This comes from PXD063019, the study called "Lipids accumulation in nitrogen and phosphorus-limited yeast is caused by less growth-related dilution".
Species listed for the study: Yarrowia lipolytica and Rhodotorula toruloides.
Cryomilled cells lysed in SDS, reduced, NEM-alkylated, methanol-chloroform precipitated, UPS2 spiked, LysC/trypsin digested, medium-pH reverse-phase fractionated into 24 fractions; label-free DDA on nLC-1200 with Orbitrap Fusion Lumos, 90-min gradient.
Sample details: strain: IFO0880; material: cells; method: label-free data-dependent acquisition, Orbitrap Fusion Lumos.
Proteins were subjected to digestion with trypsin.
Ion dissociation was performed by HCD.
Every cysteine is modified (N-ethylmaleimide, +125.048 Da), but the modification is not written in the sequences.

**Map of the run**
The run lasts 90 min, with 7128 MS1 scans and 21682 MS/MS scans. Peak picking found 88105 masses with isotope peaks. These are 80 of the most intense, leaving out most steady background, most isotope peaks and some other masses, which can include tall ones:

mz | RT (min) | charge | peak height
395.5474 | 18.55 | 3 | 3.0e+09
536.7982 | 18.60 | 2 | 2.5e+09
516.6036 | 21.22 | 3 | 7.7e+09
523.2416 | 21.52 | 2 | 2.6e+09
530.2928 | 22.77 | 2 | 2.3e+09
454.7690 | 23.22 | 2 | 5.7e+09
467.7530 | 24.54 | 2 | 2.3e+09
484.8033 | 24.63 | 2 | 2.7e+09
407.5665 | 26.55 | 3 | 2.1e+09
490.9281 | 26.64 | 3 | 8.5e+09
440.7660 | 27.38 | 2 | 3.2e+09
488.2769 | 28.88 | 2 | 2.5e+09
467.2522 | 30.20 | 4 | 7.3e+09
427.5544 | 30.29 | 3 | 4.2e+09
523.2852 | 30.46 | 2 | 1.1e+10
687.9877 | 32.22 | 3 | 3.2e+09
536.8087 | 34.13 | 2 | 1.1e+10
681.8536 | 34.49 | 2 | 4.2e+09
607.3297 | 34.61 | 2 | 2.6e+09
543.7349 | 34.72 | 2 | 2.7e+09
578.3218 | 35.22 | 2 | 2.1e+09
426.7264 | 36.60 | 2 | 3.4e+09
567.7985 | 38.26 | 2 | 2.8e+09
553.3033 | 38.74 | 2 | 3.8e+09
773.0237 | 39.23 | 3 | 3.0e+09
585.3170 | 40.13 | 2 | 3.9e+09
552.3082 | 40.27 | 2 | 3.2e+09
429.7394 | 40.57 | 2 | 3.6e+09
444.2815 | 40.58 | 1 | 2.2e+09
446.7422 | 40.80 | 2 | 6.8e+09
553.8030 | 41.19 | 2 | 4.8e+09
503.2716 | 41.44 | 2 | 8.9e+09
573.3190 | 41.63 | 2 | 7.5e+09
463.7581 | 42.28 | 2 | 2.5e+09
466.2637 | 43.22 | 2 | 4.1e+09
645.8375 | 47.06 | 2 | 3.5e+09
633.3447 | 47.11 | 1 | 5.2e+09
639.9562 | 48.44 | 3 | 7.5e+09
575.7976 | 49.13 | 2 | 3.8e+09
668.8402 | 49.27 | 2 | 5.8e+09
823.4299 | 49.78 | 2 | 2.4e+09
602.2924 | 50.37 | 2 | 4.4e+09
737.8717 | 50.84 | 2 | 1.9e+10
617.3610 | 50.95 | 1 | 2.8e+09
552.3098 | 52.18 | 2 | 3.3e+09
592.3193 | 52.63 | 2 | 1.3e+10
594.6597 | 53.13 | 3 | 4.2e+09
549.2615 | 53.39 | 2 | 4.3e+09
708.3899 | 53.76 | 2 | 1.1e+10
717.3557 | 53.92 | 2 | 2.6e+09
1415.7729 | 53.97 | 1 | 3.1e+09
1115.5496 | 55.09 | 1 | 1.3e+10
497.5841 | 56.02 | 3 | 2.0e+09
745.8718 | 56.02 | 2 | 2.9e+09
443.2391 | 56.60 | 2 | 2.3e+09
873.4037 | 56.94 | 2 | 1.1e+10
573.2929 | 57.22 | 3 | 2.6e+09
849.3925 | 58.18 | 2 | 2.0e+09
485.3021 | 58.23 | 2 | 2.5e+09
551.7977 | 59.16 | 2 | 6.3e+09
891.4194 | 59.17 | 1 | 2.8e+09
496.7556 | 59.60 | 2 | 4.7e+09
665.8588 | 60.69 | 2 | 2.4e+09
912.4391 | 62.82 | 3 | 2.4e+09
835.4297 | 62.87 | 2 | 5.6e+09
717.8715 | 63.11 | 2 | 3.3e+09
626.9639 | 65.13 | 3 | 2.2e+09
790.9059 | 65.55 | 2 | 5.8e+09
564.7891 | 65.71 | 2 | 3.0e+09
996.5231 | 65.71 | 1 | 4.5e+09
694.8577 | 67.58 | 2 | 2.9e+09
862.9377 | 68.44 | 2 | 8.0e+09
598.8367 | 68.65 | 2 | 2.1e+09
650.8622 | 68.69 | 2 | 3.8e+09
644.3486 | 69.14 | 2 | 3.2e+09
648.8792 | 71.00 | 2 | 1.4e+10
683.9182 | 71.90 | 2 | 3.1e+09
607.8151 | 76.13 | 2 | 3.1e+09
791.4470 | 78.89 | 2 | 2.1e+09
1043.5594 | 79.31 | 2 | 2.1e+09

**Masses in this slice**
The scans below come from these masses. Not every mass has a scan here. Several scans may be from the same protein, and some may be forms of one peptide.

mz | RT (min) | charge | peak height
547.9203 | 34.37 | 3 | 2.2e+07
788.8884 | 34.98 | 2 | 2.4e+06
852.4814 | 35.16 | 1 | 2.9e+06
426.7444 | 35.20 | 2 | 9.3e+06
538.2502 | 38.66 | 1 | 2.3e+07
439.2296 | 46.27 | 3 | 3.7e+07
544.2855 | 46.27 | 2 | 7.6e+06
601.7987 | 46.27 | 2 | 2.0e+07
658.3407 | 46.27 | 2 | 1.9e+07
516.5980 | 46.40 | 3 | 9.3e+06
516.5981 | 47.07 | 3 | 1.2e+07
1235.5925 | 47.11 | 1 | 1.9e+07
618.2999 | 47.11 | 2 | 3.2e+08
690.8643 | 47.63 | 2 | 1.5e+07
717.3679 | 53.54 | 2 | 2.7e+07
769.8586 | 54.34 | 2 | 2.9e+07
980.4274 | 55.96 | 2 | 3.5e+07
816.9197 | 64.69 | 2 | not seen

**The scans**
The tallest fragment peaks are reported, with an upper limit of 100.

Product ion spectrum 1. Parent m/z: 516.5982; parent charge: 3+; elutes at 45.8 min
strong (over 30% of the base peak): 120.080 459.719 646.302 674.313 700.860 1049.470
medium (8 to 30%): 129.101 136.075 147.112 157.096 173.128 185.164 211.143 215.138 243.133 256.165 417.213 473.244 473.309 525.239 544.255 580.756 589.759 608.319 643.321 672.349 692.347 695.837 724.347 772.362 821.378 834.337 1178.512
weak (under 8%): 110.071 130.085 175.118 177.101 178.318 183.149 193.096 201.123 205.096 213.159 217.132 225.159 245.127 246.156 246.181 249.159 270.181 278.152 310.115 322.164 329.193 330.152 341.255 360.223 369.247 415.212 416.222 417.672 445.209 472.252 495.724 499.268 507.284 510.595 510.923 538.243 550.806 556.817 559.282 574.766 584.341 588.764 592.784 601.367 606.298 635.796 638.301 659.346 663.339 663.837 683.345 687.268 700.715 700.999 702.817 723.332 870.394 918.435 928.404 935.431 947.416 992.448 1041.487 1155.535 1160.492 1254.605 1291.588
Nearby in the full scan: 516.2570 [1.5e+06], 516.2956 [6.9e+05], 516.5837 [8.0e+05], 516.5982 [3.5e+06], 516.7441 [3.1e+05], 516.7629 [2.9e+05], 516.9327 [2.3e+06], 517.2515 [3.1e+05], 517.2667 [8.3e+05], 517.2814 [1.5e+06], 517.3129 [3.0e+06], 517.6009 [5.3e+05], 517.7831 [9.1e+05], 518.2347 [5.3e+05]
Peak annotations: Imm-F = 120.080, y1-H2O = 129.101, y1-NH3 = 130.085, y1 = 147.112, a2 = 177.101, b2 = 205.096, y2 = 246.181, y3 = 360.223, b7²⁺ = 417.672, y4 = 473.309, precursor-H2O³⁺ = 510.595, precursor-NH3³⁺ = 510.923, b9²⁺ = 538.243, y9²⁺ = 550.806, y5-NH3 = 584.341, y5 = 601.367, y10²⁺ = 608.319, y11-H2O²⁺ = 663.339, y11-NH3²⁺ = 663.837, y11²⁺ = 672.349, y12²⁺ = 700.860, b7 = 834.337, b8 = 947.416
Sequence: FGQDRDDLQINVK, confident

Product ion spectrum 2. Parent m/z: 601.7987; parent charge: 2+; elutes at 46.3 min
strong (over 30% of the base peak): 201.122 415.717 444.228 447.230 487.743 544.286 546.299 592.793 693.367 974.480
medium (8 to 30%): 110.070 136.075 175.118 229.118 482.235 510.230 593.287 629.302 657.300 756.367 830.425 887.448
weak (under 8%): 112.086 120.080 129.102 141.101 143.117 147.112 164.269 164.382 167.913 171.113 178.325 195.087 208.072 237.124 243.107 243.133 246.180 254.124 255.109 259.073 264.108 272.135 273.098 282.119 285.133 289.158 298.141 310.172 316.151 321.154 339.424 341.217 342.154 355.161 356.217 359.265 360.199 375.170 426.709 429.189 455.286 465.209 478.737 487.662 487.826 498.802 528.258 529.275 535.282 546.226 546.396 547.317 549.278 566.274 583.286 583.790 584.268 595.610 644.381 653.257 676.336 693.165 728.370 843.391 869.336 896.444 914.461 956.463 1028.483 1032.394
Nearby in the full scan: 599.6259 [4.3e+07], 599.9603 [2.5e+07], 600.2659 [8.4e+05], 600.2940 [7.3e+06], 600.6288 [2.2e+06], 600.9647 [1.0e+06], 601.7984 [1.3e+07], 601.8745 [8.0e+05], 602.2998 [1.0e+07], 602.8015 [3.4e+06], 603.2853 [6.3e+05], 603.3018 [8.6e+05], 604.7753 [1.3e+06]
Peak annotations: Imm-H = 110.070, Imm-R-NH3 = 112.086, Imm-F = 120.080, y1 = 175.118, internal GH = 195.087, a2 = 201.122, b2 = 229.118, internal SGH-H2O = 264.108, y2-NH3 = 272.135, internal SGH = 282.119, internal HF = 285.133, y2 = 289.158, b3-H2O = 298.141, b3 = 316.151, internal GHF = 342.154, b4-H2O = 355.161, y3 = 360.199, y7²⁺ = 415.717, internal SGHF = 429.189, y8²⁺ = 444.228, y4 = 447.230, y9-H2O²⁺ = 478.737, a5 = 482.235, y9²⁺ = 487.743, b5 = 510.230, y5-NH3 = 529.275, y10-H2O²⁺ = 535.282, y10²⁺ = 544.286, y5 = 546.299, precursor-H2O²⁺ = 592.793, precursor-NH3²⁺ = 593.287, a6 = 629.302, b6 = 657.300, y6-NH3 = 676.336, y6 = 693.367, a7 = 728.370, b7 = 756.367, y7 = 830.425, b8 = 843.391, y8 = 887.448, y9-H2O = 956.463, y9 = 974.480, b10 = 1028.483
Sequence: DLSGHFVSANR, confident

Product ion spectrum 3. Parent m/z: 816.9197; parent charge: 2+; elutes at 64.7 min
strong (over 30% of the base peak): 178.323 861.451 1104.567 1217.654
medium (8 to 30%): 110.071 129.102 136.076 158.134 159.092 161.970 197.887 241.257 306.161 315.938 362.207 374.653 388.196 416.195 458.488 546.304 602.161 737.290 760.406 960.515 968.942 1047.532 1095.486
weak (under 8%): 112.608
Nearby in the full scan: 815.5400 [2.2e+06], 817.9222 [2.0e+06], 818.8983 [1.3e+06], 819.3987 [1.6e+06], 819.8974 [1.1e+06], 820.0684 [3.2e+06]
Peak annotations: Imm-W = 159.092, b4 = 416.195, y5 = 546.304, y7 = 760.406, y8 = 861.451, y9 = 960.515, y10 = 1047.532, y11 = 1104.567, y12 = 1217.654
Sequence: ATGWIGSVTDVTAQAR, probable

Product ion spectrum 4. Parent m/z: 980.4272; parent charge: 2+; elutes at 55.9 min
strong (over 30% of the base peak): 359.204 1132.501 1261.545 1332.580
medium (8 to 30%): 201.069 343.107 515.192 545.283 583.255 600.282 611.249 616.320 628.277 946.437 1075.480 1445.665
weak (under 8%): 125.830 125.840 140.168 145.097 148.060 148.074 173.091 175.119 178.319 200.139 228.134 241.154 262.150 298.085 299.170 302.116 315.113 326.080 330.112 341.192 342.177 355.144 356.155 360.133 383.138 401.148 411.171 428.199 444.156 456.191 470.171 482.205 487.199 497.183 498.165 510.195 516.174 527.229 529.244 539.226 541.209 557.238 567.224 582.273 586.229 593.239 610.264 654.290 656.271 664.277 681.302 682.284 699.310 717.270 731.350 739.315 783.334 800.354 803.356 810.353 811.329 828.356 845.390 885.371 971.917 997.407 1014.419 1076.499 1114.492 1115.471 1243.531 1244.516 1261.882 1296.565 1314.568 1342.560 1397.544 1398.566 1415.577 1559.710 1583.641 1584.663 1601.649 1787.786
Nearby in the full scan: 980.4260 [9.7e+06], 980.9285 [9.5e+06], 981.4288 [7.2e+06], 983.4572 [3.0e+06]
Peak annotations: a2 = 145.097, b2 = 173.091, y1 = 175.119, internal NI-CO = 200.139, internal NI = 228.134, y2 = 262.150, internal NIA = 299.170, internal TC-CO = 302.116, internal CN-CO = 315.113, internal TC = 330.112, y3-H2O = 341.192, y3-NH3 = 342.177, internal CN = 343.107, y3 = 359.204, b3-H2O = 383.138, b3 = 401.148, internal TCN = 444.156, internal CNI = 456.191, a4 = 487.199, b4-H2O = 497.183, b4-NH3 = 498.165, b4 = 515.192, internal CNIA = 527.229, y9-H2O²⁺ = 529.244, y4 = 545.283, internal TCNI = 557.238, a5 = 600.282, b5-H2O = 610.264, b5-NH3 = 611.249, y5 = 616.320, b5 = 628.277, b6-H2O = 681.302, b6-NH3 = 682.284, b6 = 699.310, y6 = 731.350, b7-H2O = 810.353, b7-NH3 = 811.329, b7 = 828.356, y7 = 845.390, b8 = 885.371, y8 = 946.437, precursor-NH3²⁺ = 971.917, b9 = 1014.419, y9 = 1075.480, y10-H2O = 1114.492, b10 = 1115.471, y10 = 1132.501, y11-H2O = 1243.531, y11-NH3 = 1244.516, y11 = 1261.545, y12-H2O = 1314.568, y12 = 1332.580, b13 = 1415.577, y13 = 1445.665, y14 = 1559.710, b14-H2O = 1583.641, b14 = 1601.649
Sequence: ATCNIAEGETNDAWPSR, confident

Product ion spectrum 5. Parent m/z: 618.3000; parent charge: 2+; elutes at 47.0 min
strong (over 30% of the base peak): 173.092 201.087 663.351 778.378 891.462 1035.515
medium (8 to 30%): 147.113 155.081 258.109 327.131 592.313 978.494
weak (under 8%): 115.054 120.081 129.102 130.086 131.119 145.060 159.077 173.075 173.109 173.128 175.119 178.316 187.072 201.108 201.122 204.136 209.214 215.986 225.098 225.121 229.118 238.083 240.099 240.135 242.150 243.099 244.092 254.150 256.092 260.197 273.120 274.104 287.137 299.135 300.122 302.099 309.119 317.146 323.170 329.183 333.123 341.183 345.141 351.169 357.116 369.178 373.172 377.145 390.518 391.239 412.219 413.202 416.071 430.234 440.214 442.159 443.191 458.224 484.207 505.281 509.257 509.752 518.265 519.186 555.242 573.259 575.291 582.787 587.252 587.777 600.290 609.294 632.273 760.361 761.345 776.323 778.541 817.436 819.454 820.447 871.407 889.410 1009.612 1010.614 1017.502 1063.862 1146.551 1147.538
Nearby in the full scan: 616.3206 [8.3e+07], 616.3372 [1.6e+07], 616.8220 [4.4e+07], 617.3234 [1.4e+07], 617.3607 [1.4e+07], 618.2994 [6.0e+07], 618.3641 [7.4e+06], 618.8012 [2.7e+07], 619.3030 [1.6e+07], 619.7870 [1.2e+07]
Peak annotations: y1-H2O = 129.102, y1-NH3 = 130.086, internal GS = 145.060, y1 = 147.113, internal AS = 159.077, a2 = 173.092, internal SL-CO = 173.128, internal EG = 187.072, b2 = 201.087, internal SL = 201.122, internal LD = 229.118, b3-H2O = 240.099, internal EGS-H2O = 256.092, b3 = 258.109, y2 = 260.197, internal ASN = 273.120, internal EGS = 274.104, a4 = 317.146, y6-H2O²⁺ = 323.170, b4-H2O = 327.131, internal SNM = 333.123, b4 = 345.141, internal GSLD = 373.172, y3 = 391.239, b5-H2O = 440.214, b5 = 458.224, y4 = 505.281, y10-H2O²⁺ = 509.257, y10-NH3²⁺ = 509.752, y10²⁺ = 518.265, b6-H2O = 555.242, y5-NH3 = 575.291, y11²⁺ = 582.787, y5 = 592.313, precursor-H2O²⁺ = 609.294, y6 = 663.351, y7-H2O = 760.361, y7-NH3 = 761.345, y7 = 778.378, y8 = 891.462, y9 = 978.494, y10-H2O = 1017.502, y10 = 1035.515, y11-H2O = 1146.551, y11-NH3 = 1147.538
Sequence: AEGSLDASNMLK, confident

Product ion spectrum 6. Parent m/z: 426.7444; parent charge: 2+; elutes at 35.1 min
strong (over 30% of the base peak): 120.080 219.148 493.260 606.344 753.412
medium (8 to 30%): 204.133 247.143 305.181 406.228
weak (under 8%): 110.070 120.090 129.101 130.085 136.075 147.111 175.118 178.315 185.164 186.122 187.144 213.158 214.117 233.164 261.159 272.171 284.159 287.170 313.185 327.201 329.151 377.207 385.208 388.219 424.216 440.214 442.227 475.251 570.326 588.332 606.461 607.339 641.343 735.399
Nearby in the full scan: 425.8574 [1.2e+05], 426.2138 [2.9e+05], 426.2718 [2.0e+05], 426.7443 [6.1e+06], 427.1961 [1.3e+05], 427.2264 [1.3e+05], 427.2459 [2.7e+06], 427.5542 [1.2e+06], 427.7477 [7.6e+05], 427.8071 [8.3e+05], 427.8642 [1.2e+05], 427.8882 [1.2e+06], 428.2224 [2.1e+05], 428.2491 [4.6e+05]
Peak annotations: Imm-F = 120.080, y1-H2O = 129.101, y1-NH3 = 130.085, y1 = 147.111, y2-H2O = 186.122, y2 = 204.133, a2 = 219.148, internal FL-CO = 233.164, b2 = 247.143, internal FL = 261.159, y3-H2O = 287.170, y3 = 305.181, y7²⁺ = 377.207, y4-H2O = 388.219, y4 = 406.228, y5-H2O = 475.251, y5 = 493.260, y6-H2O = 588.332, y6 = 606.344, y7-H2O = 735.399, y7 = 753.412
Sequence: VFLSTTGK, confident

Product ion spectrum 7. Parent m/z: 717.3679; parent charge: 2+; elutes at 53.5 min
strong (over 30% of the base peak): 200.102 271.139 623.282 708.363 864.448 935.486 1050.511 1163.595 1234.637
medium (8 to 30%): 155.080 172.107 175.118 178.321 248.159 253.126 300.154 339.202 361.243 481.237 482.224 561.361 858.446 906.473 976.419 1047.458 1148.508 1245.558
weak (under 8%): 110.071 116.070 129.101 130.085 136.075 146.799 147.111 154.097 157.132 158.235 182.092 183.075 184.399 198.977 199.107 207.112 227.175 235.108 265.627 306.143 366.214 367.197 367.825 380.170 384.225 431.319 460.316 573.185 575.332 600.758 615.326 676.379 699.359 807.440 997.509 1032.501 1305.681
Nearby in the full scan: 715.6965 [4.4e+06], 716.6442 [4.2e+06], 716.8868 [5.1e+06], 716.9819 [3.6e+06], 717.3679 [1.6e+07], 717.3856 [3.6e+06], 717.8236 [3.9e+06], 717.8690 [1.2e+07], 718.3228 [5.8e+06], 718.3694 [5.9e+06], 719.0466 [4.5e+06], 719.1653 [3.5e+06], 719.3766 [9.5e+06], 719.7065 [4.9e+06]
Peak annotations: y1-H2O = 129.101, y1-NH3 = 130.085, y1 = 147.111, a2 = 172.107, b2-H2O = 182.092, b2-NH3 = 183.075, b2 = 200.102, y2 = 248.159, b3-H2O = 253.126, b3 = 271.139, internal AID = 300.154, y3 = 361.243, b4-H2O = 366.214, b4-NH3 = 367.197, b4 = 384.225, y4 = 460.316, b5-H2O = 481.237, b5-NH3 = 482.224, y5 = 561.361, y6 = 676.379, precursor-H2O²⁺ = 708.363, y7 = 807.440, y8 = 864.448, y9 = 935.486, y10-H2O = 1032.501, y10 = 1050.511, y11 = 1163.595, y12 = 1234.637, y13 = 1305.681
Sequence: QAAIDAGMDTVITK, confident

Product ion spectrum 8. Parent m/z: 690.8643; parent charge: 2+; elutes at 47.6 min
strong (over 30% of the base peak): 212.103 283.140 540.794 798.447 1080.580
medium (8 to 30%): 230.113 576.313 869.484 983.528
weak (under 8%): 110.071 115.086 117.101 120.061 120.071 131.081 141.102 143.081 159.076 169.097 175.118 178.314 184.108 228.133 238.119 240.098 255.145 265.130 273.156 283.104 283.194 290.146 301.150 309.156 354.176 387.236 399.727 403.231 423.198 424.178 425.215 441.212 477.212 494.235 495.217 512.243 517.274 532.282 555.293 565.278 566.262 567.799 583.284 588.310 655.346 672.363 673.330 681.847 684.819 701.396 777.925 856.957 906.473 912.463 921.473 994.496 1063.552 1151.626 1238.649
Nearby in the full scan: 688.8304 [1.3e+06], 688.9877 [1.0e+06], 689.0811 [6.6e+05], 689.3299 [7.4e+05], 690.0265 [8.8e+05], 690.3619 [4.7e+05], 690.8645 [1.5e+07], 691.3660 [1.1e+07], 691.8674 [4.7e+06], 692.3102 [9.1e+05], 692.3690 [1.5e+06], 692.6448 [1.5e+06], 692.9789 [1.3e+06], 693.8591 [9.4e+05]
Peak annotations: a2 = 115.086, internal AS-CO = 131.081, internal AP-CO = 141.102, b2 = 143.081, internal AS = 159.076, internal AP = 169.097, y1 = 175.118, b3-H2O = 212.103, internal NL = 228.133, b3 = 230.113, a4 = 273.156, b4-H2O = 283.140, y2 = 290.146, b4 = 301.150, internal APNA = 354.176, y7²⁺ = 399.727, y3 = 403.231, b6-H2O = 494.235, b6-NH3 = 495.217, b6 = 512.243, y4 = 517.274, y10-NH3²⁺ = 532.282, y10²⁺ = 540.794, b7-H2O = 565.278, b7-NH3 = 566.262, y11-NH3²⁺ = 567.799, y11²⁺ = 576.313, b7 = 583.284, y5 = 588.310, y13²⁺ = 655.346, y6 = 701.396, y7 = 798.447, y8 = 869.484, y9 = 983.528, y10-NH3 = 1063.552, y10 = 1080.580, y11 = 1151.626, y12 = 1238.649
Sequence: AASAPNAPLANLDR, confident

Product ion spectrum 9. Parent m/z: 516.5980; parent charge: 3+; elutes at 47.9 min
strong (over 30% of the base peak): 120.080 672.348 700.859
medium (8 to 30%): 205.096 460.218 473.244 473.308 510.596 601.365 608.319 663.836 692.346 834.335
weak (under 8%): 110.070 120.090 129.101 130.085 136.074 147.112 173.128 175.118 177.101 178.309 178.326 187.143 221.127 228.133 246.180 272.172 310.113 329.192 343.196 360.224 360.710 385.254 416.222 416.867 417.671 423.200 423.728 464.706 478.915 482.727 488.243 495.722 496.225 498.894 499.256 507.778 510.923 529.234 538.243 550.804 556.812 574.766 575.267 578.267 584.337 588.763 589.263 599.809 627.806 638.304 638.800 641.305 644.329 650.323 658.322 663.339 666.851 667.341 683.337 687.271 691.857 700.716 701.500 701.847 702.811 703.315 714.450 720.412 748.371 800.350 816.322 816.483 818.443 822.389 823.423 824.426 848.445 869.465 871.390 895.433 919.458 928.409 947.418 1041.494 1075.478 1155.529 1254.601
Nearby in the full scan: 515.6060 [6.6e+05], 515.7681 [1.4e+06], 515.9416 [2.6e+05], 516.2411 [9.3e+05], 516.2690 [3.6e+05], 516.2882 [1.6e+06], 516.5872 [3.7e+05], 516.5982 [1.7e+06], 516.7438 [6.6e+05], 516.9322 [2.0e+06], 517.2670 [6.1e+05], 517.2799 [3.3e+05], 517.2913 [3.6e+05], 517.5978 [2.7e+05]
The same precursor as scan 1, but 2 min later. Shared peaks include scan 1's y2, y3, y4, y5, y9²⁺, y10²⁺, y11²⁺ and y12²⁺.
Peak annotations: Imm-F = 120.080, y1-H2O = 129.101, y1-NH3 = 130.085, y1 = 147.112, a2 = 177.101, b2 = 205.096, internal IN = 228.133, y2 = 246.180, y3-NH3 = 343.196, y3 = 360.224, b7²⁺ = 417.671, y4 = 473.308, precursor-H2O³⁺ = 510.596, precursor-NH3³⁺ = 510.923, b9-H2O²⁺ = 529.234, b9²⁺ = 538.243, y9²⁺ = 550.804, y5-NH3 = 584.337, y10-NH3²⁺ = 599.809, y5 = 601.365, y10²⁺ = 608.319, y11-H2O²⁺ = 663.339, y11-NH3²⁺ = 663.836, y11²⁺ = 672.348, y12-H2O²⁺ = 691.857, y12²⁺ = 700.859, y6 = 714.450, b7-H2O = 816.322, b7 = 834.335, b8 = 947.418, b9 = 1075.478
Sequence: FGQDRDDLQINVK, confident

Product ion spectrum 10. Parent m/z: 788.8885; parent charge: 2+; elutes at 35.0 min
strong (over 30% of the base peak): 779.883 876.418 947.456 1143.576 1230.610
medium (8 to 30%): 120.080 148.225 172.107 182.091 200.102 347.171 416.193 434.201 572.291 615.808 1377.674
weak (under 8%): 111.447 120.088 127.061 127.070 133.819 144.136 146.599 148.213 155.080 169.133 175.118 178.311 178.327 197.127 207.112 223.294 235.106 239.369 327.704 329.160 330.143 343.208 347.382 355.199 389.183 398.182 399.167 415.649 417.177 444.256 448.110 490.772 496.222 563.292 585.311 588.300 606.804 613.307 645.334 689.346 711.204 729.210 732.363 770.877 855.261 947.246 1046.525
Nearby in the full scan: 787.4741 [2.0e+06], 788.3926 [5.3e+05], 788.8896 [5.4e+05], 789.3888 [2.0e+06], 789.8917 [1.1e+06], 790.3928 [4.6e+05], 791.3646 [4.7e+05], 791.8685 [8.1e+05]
Peak annotations: Imm-F = 120.080, internal PV-CO = 169.133, a2 = 172.107, y1 = 175.118, b2-H2O = 182.091, internal PV = 197.127, b2 = 200.102, internal FS-CO = 207.112, internal FS = 235.106, b3-H2O = 329.160, b3-NH3 = 330.143, y3 = 343.208, b3 = 347.171, internal SPVA = 355.199, b4-H2O = 416.193, b4-NH3 = 417.177, b4 = 434.201, y4 = 444.256, y13-H2O²⁺ = 563.292, y13²⁺ = 572.291, y6 = 588.300, y14-H2O²⁺ = 606.804, b6-NH3 = 613.307, y14²⁺ = 615.808, y7 = 645.334, y15²⁺ = 689.346, y8 = 732.363, precursor-H2O²⁺ = 779.883, y10 = 876.418, y11 = 947.456, y12 = 1046.525, y13 = 1143.576, y14 = 1230.610, y15 = 1377.674
Sequence: QAFSPVASGSGGSTPAR, confident

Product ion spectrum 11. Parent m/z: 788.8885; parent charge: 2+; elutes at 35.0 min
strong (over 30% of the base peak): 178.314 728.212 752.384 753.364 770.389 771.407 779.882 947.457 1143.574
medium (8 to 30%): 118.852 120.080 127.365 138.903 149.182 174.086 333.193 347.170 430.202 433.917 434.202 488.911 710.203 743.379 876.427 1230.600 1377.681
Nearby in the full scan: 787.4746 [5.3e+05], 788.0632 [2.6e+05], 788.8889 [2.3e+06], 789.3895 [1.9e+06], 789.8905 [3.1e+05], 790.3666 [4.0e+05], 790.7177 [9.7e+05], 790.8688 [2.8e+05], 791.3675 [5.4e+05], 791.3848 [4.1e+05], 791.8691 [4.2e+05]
The same precursor as scan 10 and at about the same time. The peaks in common include scan 10's b3, b4, y10, y11, y13, y14 and y15.
Peak annotations: Imm-F = 120.080, b3 = 347.170, y10-NH3²⁺ = 430.202, b4 = 434.202, b8-H2O = 770.389, precursor-H2O²⁺ = 779.882, y10 = 876.427, y11 = 947.457, y13 = 1143.574, y14 = 1230.600, y15 = 1377.681
Sequence: QAFSPVASGSGGSTPAR, probable

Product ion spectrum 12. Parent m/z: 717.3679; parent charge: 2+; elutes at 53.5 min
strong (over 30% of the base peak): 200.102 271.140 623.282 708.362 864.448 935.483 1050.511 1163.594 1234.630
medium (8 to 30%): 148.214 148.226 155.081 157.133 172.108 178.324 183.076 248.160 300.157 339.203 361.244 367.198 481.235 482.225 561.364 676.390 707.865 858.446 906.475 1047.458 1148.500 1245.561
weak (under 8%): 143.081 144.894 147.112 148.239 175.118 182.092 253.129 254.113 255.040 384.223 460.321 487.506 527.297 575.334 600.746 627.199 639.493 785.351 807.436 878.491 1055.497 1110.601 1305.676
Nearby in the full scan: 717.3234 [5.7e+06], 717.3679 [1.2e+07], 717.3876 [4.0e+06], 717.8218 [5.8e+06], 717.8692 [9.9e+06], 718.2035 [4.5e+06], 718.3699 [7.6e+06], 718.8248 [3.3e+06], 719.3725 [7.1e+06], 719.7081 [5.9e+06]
The same precursor as scan 7 and at about the same time. Recurring here: that scan's y5, y6, y8, y9, y10, y11, y12 and y13.
Peak annotations: internal AA = 143.081, y1 = 147.112, a2 = 172.108, b2-H2O = 182.092, b2-NH3 = 183.076, b2 = 200.102, y2 = 248.160, b3-H2O = 253.129, b3-NH3 = 254.113, b3 = 271.140, internal AID = 300.157, y3 = 361.244, b4-NH3 = 367.198, b4 = 384.223, b5-H2O = 481.235, b5-NH3 = 482.225, y5 = 561.364, y6 = 676.390, precursor-H2O²⁺ = 708.362, y8 = 864.448, y9 = 935.483, y10 = 1050.511, y11 = 1163.594, y12 = 1234.630, y13 = 1305.676
Sequence: QAAIDAGMDTVITK, confident

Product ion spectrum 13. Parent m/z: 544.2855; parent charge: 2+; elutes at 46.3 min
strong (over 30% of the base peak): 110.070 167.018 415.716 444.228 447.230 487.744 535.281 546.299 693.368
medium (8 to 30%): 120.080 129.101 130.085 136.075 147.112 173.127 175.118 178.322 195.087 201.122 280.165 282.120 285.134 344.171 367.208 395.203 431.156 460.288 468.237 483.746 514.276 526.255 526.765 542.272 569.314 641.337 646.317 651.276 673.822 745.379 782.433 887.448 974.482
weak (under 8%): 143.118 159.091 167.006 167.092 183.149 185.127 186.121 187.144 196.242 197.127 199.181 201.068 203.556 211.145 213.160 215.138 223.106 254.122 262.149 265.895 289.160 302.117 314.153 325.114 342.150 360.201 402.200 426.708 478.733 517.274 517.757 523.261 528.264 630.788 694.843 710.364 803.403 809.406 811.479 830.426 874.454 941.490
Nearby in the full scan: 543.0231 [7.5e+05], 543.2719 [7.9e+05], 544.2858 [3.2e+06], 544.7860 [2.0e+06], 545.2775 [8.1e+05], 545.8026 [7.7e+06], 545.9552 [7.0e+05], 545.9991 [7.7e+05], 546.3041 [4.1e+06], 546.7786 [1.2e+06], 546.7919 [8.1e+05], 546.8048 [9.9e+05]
Compared with scan 2, the neutral mass is about 115.03 Da lighter. The two peak together, so the shorter may have broken off the longer in the ion source. The peaks in common include scan 2's y5, y6, y7, y7²⁺, y8, y8²⁺, y9 and y9²⁺. Moved by the same mass: that scan's b3 to 201.122 (b2 here), b5 to 395.203 (b4 here), b6 to 542.272 (b5 here), b7 to 641.337 (b6 here).
Peak annotations: Imm-H = 110.070, Imm-F = 120.080, internal GH-CO = 167.092, a2 = 173.127, y1 = 175.118, internal GH = 195.087, b2 = 201.122, internal SGH = 282.120, internal HF = 285.134, y2 = 289.160, y3 = 360.201, a4 = 367.208, b4 = 395.203, y7²⁺ = 415.716, y8²⁺ = 444.228, y4 = 447.230, y9-H2O²⁺ = 478.733, y9²⁺ = 487.744, a5 = 514.276, precursor-H2O²⁺ = 535.281, b5 = 542.272, y5 = 546.299, b6 = 641.337, y6 = 693.368, b7-H2O = 710.364, y7 = 830.426, y8 = 887.448, y9 = 974.482
Sequence: LSGHFVSANR, confident

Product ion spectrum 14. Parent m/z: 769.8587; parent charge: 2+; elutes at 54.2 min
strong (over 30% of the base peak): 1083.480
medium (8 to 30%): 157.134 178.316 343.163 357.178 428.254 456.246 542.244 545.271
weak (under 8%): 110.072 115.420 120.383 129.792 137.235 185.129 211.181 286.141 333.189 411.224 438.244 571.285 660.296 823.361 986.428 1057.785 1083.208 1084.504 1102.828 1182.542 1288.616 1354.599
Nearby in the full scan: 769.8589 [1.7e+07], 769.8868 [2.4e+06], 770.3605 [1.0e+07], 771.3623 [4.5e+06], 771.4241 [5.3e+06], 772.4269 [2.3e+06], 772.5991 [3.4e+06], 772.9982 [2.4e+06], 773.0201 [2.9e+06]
Peak annotations: a2 = 157.134, b2 = 185.129, internal LGD = 286.141, y3 = 333.189, b4 = 357.178, a5 = 428.254, b5 = 456.246, y9²⁺ = 542.244, y5 = 545.271, y6 = 660.296, y7 = 823.361, y8 = 986.428, y9 = 1083.480, y10 = 1182.542, y12 = 1354.599
Sequence: ALGDVPYYDPDASR, confident

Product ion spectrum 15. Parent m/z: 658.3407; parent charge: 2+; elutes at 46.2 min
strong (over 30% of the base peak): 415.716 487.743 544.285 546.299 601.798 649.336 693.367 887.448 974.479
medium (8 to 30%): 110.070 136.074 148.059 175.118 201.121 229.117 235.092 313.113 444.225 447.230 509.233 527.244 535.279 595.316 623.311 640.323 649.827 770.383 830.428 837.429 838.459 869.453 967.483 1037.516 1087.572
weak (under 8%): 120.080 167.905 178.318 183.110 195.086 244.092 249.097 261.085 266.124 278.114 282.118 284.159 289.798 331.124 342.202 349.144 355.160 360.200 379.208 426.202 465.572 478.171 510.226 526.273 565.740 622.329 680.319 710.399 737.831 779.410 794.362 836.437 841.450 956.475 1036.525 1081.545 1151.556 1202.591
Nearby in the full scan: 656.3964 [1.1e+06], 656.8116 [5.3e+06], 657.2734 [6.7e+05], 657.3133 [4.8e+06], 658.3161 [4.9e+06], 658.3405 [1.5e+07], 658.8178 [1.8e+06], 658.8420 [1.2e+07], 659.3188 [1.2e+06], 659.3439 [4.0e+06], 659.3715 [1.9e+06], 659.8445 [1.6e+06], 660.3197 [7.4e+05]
Relative to scan 2, this peptide measures about 113.08 Da heavier. The two peak together, so the shorter may have broken off the longer in the ion source. The peaks in common include that scan's y6, y7, y7²⁺, y8, y8²⁺, y9, y9²⁺ and y10²⁺. Moved by the same mass: scan 2's b2 to 342.202 (b3 here), b5 to 623.311 (b6 here), b6 to 770.383 (b7 here), b7 to 869.453 (b8 here), b8 to 956.475 (b9 here).
Peak annotations: Imm-H = 110.070, Imm-F = 120.080, y1 = 175.118, internal GH = 195.086, a2 = 201.121, b2 = 229.117, internal SGH = 282.118, b3 = 342.202, y3 = 360.200, y7²⁺ = 415.716, y8²⁺ = 444.225, y4 = 447.230, y9²⁺ = 487.743, y10-H2O²⁺ = 535.279, y10²⁺ = 544.285, y5 = 546.299, a6 = 595.316, y11²⁺ = 601.798, b6 = 623.311, precursor-H2O²⁺ = 649.336, precursor-NH3²⁺ = 649.827, y6 = 693.367, b7 = 770.383, y7 = 830.428, a8 = 841.450, b8 = 869.453, y8 = 887.448, b9 = 956.475, y9 = 974.479, y10 = 1087.572, y11 = 1202.591
Sequence: IDLSGHFVSANR, confident

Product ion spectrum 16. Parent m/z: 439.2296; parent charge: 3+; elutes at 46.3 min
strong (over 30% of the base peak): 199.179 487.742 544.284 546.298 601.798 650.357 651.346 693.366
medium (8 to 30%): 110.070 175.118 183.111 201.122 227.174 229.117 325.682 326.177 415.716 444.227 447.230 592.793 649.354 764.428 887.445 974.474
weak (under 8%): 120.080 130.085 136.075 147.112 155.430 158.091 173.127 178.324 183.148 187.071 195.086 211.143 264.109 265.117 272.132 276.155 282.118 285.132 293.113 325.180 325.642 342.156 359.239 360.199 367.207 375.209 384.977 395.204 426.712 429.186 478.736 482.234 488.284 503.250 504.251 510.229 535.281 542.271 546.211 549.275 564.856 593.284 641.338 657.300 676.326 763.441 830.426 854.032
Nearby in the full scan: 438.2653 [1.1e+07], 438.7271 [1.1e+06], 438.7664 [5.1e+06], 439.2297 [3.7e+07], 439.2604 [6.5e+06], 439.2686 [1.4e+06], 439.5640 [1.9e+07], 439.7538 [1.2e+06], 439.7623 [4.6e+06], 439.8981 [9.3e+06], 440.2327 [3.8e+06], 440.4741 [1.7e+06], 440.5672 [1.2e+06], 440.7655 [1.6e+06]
The same neutral mass as scan 15, at another charge and at about the same time. Recurring here: scan 15's y7, y7²⁺, y8, y8²⁺, y9, y9²⁺, y10²⁺ and y11²⁺.
Peak annotations: Imm-H = 110.070, Imm-F = 120.080, y1-NH3 = 158.091, y1 = 175.118, internal GH = 195.086, a2 = 201.122, b2 = 229.117, internal SGH-H2O = 264.109, y2-NH3 = 272.132, internal SGH = 282.118, internal HF = 285.132, internal GHF = 342.156, y3 = 360.199, internal LSGH = 395.204, y7²⁺ = 415.716, internal SGHF = 429.186, y8²⁺ = 444.227, y4 = 447.230, y9²⁺ = 487.742, y10-H2O²⁺ = 535.281, y10²⁺ = 544.284, y5 = 546.298, y11-H2O²⁺ = 592.793, y11-NH3²⁺ = 593.284, y11²⁺ = 601.798, y6 = 693.366, y7 = 830.426, y8 = 887.445, y9 = 974.474
Sequence: IDLSGHFVSANR, confident
Looks chimeric with: IIYELAR, charge 2, m/z 439.26; its peaks: b2 = 227.174, y3 = 359.239, y4 = 488.284, y5 = 651.346, y6 = 764.428

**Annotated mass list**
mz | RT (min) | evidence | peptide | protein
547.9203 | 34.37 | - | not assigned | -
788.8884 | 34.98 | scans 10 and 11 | QAFSPVASGSGGSTPAR | Histone-lysine N-methyltransferase, H3 lysine-36 specific (A0A2S9ZZ29)
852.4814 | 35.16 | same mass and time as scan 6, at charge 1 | VFLSTTGK | histidine kinase (A0A0K3C6R1)
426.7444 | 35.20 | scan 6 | VFLSTTGK | histidine kinase (A0A0K3C6R1)
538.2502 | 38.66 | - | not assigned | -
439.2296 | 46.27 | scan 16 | IDLSGHFVSANR | histidine kinase (A0A0K3C6R1)
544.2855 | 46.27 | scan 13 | LSGHFVSANR | histidine kinase (A0A0K3C6R1)
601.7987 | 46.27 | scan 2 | DLSGHFVSANR | histidine kinase (A0A0K3C6R1)
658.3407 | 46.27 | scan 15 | IDLSGHFVSANR | histidine kinase (A0A0K3C6R1)
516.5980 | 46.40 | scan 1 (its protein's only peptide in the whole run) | FGQDRDDLQINVK | FGENESH: predicted gene_9.494 protein (A0A0K3CKT7) (rests on one peptide)
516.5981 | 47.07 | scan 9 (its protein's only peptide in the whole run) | FGQDRDDLQINVK | FGENESH: predicted gene_9.494 protein (A0A0K3CKT7) (rests on one peptide)
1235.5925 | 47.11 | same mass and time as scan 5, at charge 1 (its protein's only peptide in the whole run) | AEGSLDASNMLK | BY PROTMAP: gi|472585379|gb|EMS22933.1| heat shock protein/chaperonin [Rhodosporidium toruloides NP11] gi|647399511|emb|CDR44349.1| RHTO0S09e02938g1_1 [Rhodosporidium toruloides] (A0A0K3CMG5) (rests on one peptide)
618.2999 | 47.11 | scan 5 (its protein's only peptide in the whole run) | AEGSLDASNMLK | BY PROTMAP: gi|472585379|gb|EMS22933.1| heat shock protein/chaperonin [Rhodosporidium toruloides NP11] gi|647399511|emb|CDR44349.1| RHTO0S09e02938g1_1 [Rhodosporidium toruloides] (A0A0K3CMG5) (rests on one peptide)
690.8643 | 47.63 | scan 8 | AASAPNAPLANLDR | Histone-lysine N-methyltransferase, H3 lysine-36 specific (A0A2S9ZZ29)
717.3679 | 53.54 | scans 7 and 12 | QAAIDAGMDTVITK | histidine kinase (A0A0K3C6R1)
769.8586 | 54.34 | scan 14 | ALGDVPYYDPDASR | Histone-lysine N-methyltransferase, H3 lysine-36 specific (A0A2S9ZZ29)
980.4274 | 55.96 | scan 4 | ATCNIAEGETNDAWPSR | histidine kinase (A0A0K3C6R1)
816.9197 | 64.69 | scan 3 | ATGWIGSVTDVTAQAR | a variant or close relative of histidine kinase (A0A0K3C6R1)

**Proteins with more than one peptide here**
- Scans 2, 3, 4, 6, 7, 12, 13, 15 and 16: 7 peptides of histidine kinase (FGENESH: predicted gene_1.16, A0A0K3C6R1) or of its close relatives.
- Scans 8, 10, 11 and 14: 3 peptides of Histone-lysine N-methyltransferase, H3 lysine-36 specific (AAT19DRAFT_10568, A0A2S9ZZ29). These scans cover residues 122-135, 194-210 and 273-286 of its 985 residues.